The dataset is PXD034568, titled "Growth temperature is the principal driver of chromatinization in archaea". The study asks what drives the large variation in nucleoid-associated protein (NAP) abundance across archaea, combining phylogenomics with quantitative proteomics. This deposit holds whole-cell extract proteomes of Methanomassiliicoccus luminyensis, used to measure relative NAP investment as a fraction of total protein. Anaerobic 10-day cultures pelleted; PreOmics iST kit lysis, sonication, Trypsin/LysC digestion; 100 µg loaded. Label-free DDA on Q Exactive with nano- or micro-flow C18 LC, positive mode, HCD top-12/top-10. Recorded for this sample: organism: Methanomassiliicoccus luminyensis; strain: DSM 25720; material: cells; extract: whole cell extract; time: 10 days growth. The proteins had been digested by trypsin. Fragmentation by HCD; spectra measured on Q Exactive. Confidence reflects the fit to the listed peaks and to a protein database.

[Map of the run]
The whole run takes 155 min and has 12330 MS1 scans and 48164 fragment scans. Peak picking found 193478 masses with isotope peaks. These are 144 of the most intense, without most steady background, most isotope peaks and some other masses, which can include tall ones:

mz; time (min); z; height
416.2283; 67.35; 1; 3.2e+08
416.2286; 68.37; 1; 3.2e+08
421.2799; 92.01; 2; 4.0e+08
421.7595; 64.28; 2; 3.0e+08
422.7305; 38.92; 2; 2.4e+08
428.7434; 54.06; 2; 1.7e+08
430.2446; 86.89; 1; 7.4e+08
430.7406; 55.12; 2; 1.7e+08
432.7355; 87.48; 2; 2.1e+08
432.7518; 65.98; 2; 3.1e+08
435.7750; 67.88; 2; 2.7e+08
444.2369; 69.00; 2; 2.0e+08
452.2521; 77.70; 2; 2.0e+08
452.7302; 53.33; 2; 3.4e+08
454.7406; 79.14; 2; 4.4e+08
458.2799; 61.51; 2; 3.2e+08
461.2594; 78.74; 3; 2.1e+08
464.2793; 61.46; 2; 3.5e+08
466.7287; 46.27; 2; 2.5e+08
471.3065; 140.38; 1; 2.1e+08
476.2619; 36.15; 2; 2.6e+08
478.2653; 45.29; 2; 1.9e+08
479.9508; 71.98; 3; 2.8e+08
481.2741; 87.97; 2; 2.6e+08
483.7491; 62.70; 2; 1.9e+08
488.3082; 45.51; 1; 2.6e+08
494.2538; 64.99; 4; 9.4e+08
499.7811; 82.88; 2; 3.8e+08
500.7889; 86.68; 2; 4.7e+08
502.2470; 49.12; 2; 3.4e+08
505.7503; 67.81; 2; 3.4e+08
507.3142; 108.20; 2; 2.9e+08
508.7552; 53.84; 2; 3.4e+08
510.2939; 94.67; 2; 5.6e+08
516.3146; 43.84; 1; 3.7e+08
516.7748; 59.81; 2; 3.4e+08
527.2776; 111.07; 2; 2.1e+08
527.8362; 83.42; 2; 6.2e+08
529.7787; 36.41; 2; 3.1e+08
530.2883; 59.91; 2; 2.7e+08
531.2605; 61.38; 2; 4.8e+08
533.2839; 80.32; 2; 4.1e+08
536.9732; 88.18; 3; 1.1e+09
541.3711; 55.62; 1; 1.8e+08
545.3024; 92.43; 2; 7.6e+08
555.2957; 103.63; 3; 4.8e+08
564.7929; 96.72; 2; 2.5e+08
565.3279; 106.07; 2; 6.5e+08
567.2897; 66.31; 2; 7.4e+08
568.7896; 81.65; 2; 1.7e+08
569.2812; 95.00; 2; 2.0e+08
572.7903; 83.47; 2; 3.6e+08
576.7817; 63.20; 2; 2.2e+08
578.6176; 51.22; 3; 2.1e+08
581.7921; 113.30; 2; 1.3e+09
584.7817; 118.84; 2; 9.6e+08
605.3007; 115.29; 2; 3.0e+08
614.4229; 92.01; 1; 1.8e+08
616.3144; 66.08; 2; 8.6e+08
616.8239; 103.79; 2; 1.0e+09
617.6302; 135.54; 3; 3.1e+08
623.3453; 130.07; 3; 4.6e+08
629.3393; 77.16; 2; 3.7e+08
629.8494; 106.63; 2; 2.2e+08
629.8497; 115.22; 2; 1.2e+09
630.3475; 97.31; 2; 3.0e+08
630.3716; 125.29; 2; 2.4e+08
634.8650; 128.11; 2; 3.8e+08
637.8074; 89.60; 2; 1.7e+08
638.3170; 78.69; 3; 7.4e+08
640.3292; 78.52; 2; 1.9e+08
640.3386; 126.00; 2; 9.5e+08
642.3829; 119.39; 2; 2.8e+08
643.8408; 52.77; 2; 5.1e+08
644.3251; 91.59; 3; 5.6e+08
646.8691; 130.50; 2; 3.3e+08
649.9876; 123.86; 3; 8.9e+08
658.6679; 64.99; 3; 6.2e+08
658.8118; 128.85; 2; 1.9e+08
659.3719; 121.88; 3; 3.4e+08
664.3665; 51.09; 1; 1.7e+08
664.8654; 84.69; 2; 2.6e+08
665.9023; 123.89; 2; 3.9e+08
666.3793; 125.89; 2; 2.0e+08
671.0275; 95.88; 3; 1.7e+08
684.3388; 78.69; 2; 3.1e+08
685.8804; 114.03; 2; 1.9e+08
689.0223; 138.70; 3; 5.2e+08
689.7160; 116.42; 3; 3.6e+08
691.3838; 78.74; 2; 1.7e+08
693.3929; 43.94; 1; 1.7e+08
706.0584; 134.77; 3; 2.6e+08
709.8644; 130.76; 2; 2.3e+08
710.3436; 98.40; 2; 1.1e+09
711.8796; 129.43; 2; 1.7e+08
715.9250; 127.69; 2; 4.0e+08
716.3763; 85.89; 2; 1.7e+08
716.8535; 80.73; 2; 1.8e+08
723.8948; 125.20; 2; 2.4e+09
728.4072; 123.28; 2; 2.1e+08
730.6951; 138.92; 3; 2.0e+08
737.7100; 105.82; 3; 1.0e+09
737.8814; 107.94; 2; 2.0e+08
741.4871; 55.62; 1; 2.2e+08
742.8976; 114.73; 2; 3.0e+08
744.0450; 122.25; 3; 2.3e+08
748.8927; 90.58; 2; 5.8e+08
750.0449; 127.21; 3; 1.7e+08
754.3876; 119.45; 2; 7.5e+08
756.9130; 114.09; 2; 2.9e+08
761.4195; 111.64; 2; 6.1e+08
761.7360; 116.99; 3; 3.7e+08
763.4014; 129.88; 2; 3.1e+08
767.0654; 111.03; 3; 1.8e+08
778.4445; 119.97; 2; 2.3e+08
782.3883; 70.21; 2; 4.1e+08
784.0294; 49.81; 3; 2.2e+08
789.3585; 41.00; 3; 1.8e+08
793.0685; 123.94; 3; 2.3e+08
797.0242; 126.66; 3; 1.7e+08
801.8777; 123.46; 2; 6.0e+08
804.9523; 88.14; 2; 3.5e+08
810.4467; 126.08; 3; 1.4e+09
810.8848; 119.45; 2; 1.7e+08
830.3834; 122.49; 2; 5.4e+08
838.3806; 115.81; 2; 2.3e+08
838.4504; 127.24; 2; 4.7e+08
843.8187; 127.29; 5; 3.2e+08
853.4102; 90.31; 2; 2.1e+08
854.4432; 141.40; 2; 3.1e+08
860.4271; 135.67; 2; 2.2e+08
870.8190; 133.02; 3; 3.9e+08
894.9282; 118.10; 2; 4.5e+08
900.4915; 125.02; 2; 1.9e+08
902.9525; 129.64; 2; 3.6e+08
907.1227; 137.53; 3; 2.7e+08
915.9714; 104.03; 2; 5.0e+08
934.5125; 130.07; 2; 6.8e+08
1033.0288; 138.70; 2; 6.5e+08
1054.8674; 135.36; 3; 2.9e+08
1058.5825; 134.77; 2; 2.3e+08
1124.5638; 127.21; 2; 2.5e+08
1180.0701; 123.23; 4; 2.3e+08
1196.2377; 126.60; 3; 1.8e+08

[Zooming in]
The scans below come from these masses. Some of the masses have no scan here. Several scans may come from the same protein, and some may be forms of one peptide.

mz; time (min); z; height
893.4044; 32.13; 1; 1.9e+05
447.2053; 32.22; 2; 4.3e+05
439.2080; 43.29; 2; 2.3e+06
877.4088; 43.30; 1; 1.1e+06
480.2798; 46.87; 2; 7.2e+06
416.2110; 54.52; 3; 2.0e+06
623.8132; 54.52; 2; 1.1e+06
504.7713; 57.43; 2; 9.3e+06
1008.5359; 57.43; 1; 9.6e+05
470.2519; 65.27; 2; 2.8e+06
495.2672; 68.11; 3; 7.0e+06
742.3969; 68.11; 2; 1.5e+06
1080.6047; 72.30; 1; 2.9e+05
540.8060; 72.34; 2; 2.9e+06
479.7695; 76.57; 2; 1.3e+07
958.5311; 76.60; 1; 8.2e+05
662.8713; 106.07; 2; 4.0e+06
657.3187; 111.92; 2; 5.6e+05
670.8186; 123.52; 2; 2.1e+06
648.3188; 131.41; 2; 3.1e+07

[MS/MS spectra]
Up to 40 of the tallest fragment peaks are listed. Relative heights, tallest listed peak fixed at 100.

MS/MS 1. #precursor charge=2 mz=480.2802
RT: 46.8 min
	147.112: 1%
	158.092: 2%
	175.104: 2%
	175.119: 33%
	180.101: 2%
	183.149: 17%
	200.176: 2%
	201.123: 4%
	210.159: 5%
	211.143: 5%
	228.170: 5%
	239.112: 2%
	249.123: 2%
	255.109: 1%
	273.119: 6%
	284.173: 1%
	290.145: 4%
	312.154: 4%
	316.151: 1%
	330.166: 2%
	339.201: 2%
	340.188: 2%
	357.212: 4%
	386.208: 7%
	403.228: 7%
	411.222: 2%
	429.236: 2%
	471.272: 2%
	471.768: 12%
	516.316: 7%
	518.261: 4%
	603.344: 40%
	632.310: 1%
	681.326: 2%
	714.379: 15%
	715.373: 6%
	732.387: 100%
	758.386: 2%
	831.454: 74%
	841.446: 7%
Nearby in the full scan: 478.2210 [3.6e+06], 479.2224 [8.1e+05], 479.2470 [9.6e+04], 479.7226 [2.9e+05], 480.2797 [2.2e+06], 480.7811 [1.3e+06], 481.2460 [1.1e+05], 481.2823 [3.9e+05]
Peptide matches:
* KVESIIDR - 50%
* KVESILDR - 45%
The I/L forms fit the peaks equally well.
Source protein: DNA-directed RNA polymerase subunit beta (MMINT_19620, R9T8I7, Methanomassiliicoccus intestinalis)
Fragment assignments (top candidate): 158.092 y(1)-NH3, 175.119 y(1), 200.176 a(2), 201.123 int SI, 210.159 b(2)-H2O, 211.143 b(2)-NH3, 228.170 b(2), 273.119 y(2)-NH3, 290.145 y(2), 312.154 int ESI-H2O, 316.151 int VES, 330.166 int ESI, 339.201 b(3)-H2O, 340.188 b(3)-NH3, 357.212 b(3), 403.228 y(3), 429.236 int VESI, 471.272 p-H2O++, 471.768 p-NH3++, 516.316 y(4), 603.344 y(5), 714.379 y(6)-H2O, 732.387 y(6), 831.454 y(7)

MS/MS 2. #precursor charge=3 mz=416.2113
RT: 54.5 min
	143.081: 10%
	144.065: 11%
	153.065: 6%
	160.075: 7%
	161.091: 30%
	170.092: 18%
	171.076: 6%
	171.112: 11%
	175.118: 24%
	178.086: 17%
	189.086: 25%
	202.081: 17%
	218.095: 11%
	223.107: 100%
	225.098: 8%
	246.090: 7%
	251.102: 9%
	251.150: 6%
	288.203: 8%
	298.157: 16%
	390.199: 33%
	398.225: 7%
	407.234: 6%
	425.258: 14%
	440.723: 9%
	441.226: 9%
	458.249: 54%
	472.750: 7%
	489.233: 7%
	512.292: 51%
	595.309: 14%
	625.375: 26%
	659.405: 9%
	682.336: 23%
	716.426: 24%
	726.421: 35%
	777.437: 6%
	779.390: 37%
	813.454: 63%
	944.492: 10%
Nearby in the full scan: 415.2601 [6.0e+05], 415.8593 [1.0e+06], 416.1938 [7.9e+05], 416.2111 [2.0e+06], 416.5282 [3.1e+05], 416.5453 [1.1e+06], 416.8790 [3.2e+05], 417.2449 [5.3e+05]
Peptide matches:
* TSNMSTLSHLR - 99%
Source protein: DNA-directed RNA polymerase subunit beta (MMINT_19620, R9T8I7, Methanomassiliicoccus intestinalis)
Fragment assignments: 161.091 a(2), 171.076 b(2)-H2O, 175.118 y(1), 189.086 b(2), 288.203 y(2), 398.225 y(7)-H2O++, 407.234 y(7)++, 425.258 y(3), 472.750 y(8)++, 512.292 y(4), 625.375 y(5), 726.421 y(6), 813.454 y(7), 944.492 y(8)

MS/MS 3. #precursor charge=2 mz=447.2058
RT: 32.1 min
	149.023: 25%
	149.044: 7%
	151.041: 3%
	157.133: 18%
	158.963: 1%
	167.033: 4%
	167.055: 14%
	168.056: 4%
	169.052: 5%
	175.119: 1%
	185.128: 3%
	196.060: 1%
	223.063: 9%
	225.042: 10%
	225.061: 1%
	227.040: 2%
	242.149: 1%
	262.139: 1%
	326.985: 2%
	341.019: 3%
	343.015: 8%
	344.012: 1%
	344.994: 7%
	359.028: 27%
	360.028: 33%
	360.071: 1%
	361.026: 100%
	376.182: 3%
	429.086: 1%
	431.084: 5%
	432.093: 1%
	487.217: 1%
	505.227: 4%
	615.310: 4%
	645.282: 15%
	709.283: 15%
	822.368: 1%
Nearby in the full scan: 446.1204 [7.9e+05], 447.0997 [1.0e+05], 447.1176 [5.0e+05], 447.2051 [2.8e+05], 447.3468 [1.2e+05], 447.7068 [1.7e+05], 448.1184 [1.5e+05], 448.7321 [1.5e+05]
Peptide matches:
* ALGM(+15.99)ENDK - 90%
Source protein: DNA-directed RNA polymerase subunit beta (MMINT_19620, R9T8I7, Methanomassiliicoccus intestinalis)
Fragment assignments: 157.133 a(2), 185.128 b(2), 242.149 b(3), 262.139 y(2), 376.182 y(3), 487.217 y(4)-H2O, 505.227 y(4), 645.282 y(6)-CH4SO, 709.283 y(6), 822.368 y(7)

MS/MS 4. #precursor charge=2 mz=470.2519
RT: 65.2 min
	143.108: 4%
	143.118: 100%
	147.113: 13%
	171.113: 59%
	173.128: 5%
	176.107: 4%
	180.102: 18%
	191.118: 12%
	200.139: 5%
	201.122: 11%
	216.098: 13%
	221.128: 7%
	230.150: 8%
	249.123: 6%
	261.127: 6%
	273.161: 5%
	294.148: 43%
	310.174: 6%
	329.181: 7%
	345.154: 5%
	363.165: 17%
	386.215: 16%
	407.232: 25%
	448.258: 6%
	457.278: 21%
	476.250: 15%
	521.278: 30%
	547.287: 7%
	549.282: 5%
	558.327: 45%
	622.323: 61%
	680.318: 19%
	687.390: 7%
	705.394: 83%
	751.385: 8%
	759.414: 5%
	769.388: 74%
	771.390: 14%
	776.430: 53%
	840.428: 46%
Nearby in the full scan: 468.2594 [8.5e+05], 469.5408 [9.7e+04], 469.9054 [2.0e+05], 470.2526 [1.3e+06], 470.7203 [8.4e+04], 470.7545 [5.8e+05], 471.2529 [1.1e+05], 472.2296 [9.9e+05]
Peptide matches:
* VAFTNLM(+15.99)K - 99%
Source protein: DNA-directed RNA polymerase subunit beta (MMINT_19620, R9T8I7, Methanomassiliicoccus intestinalis)
Fragment assignments: 143.118 a(2), 147.113 y(1), 171.113 b(2), 216.098 int TN, 221.128 int FT-CO, 230.150 y(2)-CH4SO, 249.123 int FT, 261.127 int LM(+15.99), 294.148 y(2), 329.181 int TNL, 345.154 int FTN-H2O, 363.165 int FTN, 407.232 y(3), 457.278 y(4)-CH4SO, 476.250 int FTNL, 521.278 y(4), 558.327 y(5)-CH4SO, 622.323 y(5), 705.394 y(6)-CH4SO, 751.385 y(6)-H2O, 769.388 y(6), 776.430 y(7)-CH4SO, 840.428 y(7)

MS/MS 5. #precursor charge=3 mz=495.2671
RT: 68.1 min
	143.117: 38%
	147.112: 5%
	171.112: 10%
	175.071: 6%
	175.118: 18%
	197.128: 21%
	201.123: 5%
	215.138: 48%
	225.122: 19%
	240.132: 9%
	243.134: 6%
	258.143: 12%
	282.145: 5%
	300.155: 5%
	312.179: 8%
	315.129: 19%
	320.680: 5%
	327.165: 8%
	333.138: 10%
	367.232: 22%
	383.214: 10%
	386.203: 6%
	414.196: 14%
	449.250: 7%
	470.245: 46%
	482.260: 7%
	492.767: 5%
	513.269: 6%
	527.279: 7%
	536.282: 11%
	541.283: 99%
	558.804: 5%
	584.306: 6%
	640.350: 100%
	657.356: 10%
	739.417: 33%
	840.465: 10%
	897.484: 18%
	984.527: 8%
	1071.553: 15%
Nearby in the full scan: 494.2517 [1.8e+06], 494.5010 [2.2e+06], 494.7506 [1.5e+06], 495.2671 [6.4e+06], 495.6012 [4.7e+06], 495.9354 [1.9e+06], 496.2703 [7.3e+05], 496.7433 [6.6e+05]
Peptide matches:
* IGSSIRPDLMTHR with an M+1 precursor - 99%
Source protein: DNA-directed RNA polymerase subunit beta (MMINT_19620, R9T8I7, Methanomassiliicoccus intestinalis)
Fragment assignments: 143.117 a(2), 171.112 b(2), 175.118 y(1), 240.132 b(3)-H2O, 258.143 b(3), 312.179 y(2), 327.165 b(4)-H2O, 513.269 y(8)++, 527.279 b(10)-NH3++, 657.356 y(5)

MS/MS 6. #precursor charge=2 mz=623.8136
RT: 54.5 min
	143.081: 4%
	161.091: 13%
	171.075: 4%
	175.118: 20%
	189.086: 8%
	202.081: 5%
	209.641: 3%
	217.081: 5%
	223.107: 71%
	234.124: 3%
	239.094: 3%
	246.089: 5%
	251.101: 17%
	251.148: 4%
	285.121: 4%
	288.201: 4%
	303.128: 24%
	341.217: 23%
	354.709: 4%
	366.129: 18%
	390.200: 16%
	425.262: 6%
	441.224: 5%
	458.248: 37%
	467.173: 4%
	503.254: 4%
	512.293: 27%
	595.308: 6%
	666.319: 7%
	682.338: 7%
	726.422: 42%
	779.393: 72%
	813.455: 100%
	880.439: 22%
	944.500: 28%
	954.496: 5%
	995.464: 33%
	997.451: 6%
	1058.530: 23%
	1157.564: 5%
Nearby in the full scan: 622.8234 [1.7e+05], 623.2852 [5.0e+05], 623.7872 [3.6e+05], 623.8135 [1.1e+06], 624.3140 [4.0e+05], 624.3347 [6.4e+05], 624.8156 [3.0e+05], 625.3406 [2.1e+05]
The same neutral mass as scan 2, at another charge and at about the same time. The peaks in common include scan 2's b(2), y(1), y(2), y(3), y(4), y(6), y(7) and y(8).
Peptide matches:
* TSNMSTLSHLR - 99%
Source protein: DNA-directed RNA polymerase subunit beta (MMINT_19620, R9T8I7, Methanomassiliicoccus intestinalis)
Fragment assignments: 161.091 a(2), 171.075 b(2)-H2O, 175.118 y(1), 189.086 b(2), 202.081 int SN, 246.089 int NM, 251.148 int HL, 285.121 b(3)-H2O, 288.201 y(2), 303.128 b(3), 354.709 y(6)-H2O++, 425.262 y(3), 512.293 y(4), 726.422 y(6), 813.455 y(7), 944.500 y(8), 1058.530 y(9)

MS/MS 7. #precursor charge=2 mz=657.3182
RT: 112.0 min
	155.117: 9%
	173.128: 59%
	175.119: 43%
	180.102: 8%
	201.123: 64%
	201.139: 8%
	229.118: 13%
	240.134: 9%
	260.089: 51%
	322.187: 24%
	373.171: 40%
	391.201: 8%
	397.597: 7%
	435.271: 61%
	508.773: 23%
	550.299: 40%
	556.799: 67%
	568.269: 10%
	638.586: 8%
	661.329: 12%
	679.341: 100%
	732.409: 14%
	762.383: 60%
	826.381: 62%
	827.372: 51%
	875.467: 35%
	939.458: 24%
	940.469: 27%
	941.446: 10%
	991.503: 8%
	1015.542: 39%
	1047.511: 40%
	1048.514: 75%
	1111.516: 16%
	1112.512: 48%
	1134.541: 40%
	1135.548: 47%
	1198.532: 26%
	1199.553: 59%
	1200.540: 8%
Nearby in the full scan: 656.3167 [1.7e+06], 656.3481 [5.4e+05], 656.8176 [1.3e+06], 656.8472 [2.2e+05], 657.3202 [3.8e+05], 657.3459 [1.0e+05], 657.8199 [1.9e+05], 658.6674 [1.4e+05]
Peptide matches:
* LSGDLM(+15.99)EDLFR with an M+2 precursor - 99%
Source protein: DNA-directed RNA polymerase subunit beta (MMINT_19620, R9T8I7, Methanomassiliicoccus intestinalis)
Fragment assignments: 173.128 a(2), 175.119 y(1), 201.123 b(2), 229.118 int DL, 240.134 b(3)-H2O, 260.089 int SGD, 322.187 y(2), 373.171 b(4), 435.271 y(3), 550.299 y(4), 661.329 y(5)-H2O, 679.341 y(5), 826.381 y(6), 875.467 y(7)-CH4SO, 939.458 y(7), 940.469 y(7) isotope, 1047.511 y(9)-CH4SO, 1048.514 y(9)-CH4SO isotope, 1111.516 y(9), 1112.512 y(9) isotope, 1134.541 y(10)-CH4SO, 1135.548 y(10)-CH4SO isotope, 1198.532 y(10)

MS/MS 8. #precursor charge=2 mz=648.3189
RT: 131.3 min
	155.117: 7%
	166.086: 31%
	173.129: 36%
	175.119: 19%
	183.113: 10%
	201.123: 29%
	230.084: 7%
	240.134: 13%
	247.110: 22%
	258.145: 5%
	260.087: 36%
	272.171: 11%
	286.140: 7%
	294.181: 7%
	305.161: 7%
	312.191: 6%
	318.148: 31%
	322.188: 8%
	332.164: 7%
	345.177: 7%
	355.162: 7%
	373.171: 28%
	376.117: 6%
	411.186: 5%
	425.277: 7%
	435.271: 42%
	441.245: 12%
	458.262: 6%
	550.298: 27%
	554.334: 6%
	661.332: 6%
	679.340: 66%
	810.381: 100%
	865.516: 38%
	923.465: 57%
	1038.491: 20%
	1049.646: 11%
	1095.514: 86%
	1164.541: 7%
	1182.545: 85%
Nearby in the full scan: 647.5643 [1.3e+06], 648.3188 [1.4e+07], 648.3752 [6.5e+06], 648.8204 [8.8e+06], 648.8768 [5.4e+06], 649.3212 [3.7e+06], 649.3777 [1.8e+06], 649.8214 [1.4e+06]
Peptide matches:
* LSGDLMEDLFR - 99%
Source protein: DNA-directed RNA polymerase subunit beta (MMINT_19620, R9T8I7, Methanomassiliicoccus intestinalis)
Fragment assignments: 173.129 a(2), 175.119 y(1), 183.113 b(2)-H2O, 201.123 b(2), 240.134 b(3)-H2O, 258.145 b(3), 260.087 int SGD, 286.140 int GDL, 305.161 y(2)-NH3, 322.188 y(2), 345.177 a(4), 355.162 b(4)-H2O, 373.171 b(4), 376.117 int MED, 435.271 y(3), 550.298 y(4), 661.332 y(5)-H2O, 679.340 y(5), 810.381 y(6), 923.465 y(7), 1038.491 y(8), 1095.514 y(9), 1164.541 y(10)-H2O, 1182.545 y(10)

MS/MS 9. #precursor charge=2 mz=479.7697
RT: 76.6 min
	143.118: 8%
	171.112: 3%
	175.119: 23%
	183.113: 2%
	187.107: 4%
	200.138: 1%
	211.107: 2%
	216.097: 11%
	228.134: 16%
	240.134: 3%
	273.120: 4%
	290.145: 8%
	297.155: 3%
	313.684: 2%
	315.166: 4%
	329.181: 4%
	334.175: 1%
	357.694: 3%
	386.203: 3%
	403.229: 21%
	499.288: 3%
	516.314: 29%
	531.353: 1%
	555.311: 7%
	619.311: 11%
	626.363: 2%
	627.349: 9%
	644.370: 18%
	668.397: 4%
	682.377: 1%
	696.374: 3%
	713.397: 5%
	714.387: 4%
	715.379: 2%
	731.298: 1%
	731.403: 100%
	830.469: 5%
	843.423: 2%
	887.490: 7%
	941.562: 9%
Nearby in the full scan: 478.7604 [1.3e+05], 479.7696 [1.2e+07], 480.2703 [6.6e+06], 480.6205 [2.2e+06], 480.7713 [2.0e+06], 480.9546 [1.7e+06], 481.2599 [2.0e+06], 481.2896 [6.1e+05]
Peptide matches:
* AGVSQLLDR - 99%
Source protein: DNA-directed RNA polymerase subunit beta (MMINT_19620, R9T8I7, Methanomassiliicoccus intestinalis)
Fragment assignments: 175.119 y(1), 187.107 int VS, 200.138 a(3), 216.097 int SQ, 228.134 b(3), 273.120 y(2)-NH3, 290.145 y(2), 297.155 b(4)-H2O, 313.684 y(5)-H2O++, 315.166 b(4), 329.181 int SQL, 357.694 y(6)-NH3++, 386.203 y(3)-NH3, 403.229 y(3), 499.288 y(4)-NH3, 516.314 y(4), 626.363 y(5)-H2O, 627.349 y(5)-NH3, 644.370 y(5), 713.397 y(6)-H2O, 731.403 y(6), 830.469 y(7), 887.490 y(8)

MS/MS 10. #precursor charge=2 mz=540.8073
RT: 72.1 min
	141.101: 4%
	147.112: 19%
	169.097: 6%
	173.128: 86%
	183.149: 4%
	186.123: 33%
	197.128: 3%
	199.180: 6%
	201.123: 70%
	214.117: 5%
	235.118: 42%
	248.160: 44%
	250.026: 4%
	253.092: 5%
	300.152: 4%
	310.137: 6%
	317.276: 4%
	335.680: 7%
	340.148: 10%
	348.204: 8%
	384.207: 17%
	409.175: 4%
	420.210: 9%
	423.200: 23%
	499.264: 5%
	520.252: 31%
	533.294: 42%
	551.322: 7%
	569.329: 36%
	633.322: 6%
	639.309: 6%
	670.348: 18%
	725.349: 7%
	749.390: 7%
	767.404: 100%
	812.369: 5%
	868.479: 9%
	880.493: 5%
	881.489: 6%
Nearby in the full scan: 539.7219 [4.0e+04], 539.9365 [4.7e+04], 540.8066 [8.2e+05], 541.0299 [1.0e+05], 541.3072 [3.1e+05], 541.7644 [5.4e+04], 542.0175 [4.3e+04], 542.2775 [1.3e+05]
Peptide matches:
* SLLPHLGDTK - 95%
Source protein: DNA-directed RNA polymerase subunit beta (MMINT_19620, R9T8I7, Methanomassiliicoccus intestinalis)
Fragment assignments: 147.112 y(1), 173.128 a(2), 201.123 b(2), 235.118 int PH, 248.160 y(2), 335.680 y(6)++, 348.204 int LPH, 384.207 y(7)++, 420.210 y(4), 423.200 int HLGD, 520.252 int PHLGD, 533.294 y(5), 670.348 y(6), 749.390 y(7)-H2O, 767.404 y(7), 880.493 y(8)

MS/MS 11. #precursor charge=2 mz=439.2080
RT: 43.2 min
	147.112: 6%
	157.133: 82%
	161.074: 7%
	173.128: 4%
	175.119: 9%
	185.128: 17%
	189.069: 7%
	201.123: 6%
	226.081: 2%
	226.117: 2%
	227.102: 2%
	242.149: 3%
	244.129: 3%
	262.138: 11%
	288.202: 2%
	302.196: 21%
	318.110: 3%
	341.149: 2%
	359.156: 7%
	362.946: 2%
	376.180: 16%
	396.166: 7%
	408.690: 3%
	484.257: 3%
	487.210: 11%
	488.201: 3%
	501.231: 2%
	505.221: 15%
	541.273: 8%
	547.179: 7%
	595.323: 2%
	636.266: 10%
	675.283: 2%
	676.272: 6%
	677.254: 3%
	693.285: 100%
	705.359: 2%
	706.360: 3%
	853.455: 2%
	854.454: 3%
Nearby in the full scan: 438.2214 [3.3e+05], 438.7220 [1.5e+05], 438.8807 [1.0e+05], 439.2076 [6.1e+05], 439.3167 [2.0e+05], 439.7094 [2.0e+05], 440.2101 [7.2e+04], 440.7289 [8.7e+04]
Against scan 3, this peptide measures about 16.00 Da lighter. Shared peaks include scan 3's b(2), b(3), y(2), y(3) and y(4). Moved by the same mass: scan 3's y(6) to 693.285.
Peptide matches:
* ALGMENDK - 99%
Source protein: DNA-directed RNA polymerase subunit beta (MMINT_19620, R9T8I7, Methanomassiliicoccus intestinalis)
Fragment assignments: 147.112 y(1), 157.133 a(2), 161.074 int GM-CO, 185.128 b(2), 189.069 int GM, 242.149 b(3), 244.129 y(2)-H2O, 262.138 y(2), 318.110 int GME, 359.156 y(3)-NH3, 376.180 y(3), 487.210 y(4)-H2O, 488.201 y(4)-NH3, 505.221 y(4), 636.266 y(5), 693.285 y(6)

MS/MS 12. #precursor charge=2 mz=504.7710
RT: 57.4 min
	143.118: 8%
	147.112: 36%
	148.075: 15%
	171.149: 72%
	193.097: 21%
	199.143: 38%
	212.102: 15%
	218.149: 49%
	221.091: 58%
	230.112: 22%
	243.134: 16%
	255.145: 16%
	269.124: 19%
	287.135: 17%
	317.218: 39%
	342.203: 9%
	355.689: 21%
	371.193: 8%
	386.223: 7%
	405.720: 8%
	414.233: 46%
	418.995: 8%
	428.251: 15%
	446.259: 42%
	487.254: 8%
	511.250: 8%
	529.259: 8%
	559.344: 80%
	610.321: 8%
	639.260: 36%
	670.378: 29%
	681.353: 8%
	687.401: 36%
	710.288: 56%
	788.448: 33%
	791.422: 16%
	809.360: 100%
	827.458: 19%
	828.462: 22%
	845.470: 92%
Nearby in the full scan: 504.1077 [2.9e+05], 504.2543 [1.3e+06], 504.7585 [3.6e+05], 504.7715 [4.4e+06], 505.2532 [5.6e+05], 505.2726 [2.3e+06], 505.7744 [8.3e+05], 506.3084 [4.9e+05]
Peptide matches:
* YGTQLEVAK - 99%
Source protein: DNA-directed RNA polymerase subunit beta (MMINT_19620, R9T8I7, Methanomassiliicoccus intestinalis)
Fragment assignments: 147.112 y(1), 193.097 a(2), 212.102 int TQ-H2O, 218.149 y(2), 221.091 b(2), 230.112 int TQ, 243.134 int LE, 269.124 int GTQ-H2O, 287.135 int GTQ, 317.218 y(3), 342.203 int LEV, 371.193 int QLE, 414.233 y(8)-H2O++, 428.251 y(4)-H2O, 446.259 y(4), 559.344 y(5), 670.378 y(6)-NH3, 687.401 y(6), 788.448 y(7), 827.458 y(8)-H2O, 845.470 y(8)

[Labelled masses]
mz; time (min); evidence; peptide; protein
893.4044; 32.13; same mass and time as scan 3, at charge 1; ALGM(+15.99)ENDK; DNA-directed RNA polymerase subunit beta (R9T8I7)
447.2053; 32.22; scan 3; ALGM(+15.99)ENDK; DNA-directed RNA polymerase subunit beta (R9T8I7)
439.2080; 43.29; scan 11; ALGMENDK; DNA-directed RNA polymerase subunit beta (R9T8I7)
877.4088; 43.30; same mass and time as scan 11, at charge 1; ALGMENDK; DNA-directed RNA polymerase subunit beta (R9T8I7)
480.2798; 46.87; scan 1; KVESIIDR (I or L uncertain); DNA-directed RNA polymerase subunit beta (R9T8I7)
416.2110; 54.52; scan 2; TSNMSTLSHLR; DNA-directed RNA polymerase subunit beta (R9T8I7)
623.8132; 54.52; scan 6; TSNMSTLSHLR; DNA-directed RNA polymerase subunit beta (R9T8I7)
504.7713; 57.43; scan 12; YGTQLEVAK; DNA-directed RNA polymerase subunit beta (R9T8I7)
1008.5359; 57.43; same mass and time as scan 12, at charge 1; YGTQLEVAK; DNA-directed RNA polymerase subunit beta (R9T8I7)
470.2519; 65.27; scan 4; VAFTNLM(+15.99)K; DNA-directed RNA polymerase subunit beta (R9T8I7)
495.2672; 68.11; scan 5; IGSSIRPDLMTHR with an M+1 precursor; DNA-directed RNA polymerase subunit beta (R9T8I7)
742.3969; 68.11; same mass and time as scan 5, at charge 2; IGSSIRPDLMTHR with an M+1 precursor; DNA-directed RNA polymerase subunit beta (R9T8I7)
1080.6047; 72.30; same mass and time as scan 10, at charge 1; SLLPHLGDTK; DNA-directed RNA polymerase subunit beta (R9T8I7)
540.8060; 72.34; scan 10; SLLPHLGDTK; DNA-directed RNA polymerase subunit beta (R9T8I7)
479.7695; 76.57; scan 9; AGVSQLLDR; DNA-directed RNA polymerase subunit beta (R9T8I7)
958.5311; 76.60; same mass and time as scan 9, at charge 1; AGVSQLLDR; DNA-directed RNA polymerase subunit beta (R9T8I7)
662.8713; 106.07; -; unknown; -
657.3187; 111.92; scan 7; LSGDLM(+15.99)EDLFR with an M+2 precursor; DNA-directed RNA polymerase subunit beta (R9T8I7)
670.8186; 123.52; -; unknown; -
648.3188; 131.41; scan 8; LSGDLMEDLFR; DNA-directed RNA polymerase subunit beta (R9T8I7)

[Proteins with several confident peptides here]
- Scans 1, 2, 3, 4, 5, 6, 7, 8, 9, 10, 11 and 12: 9 peptides of DNA-directed RNA polymerase subunit beta (MMINT_19620, R9T8I7, Methanomassiliicoccus intestinalis). These scans cover residues 219-227, 268-275, 335-352, 392-410, 429-441 and 456-475 of its 1199 residues.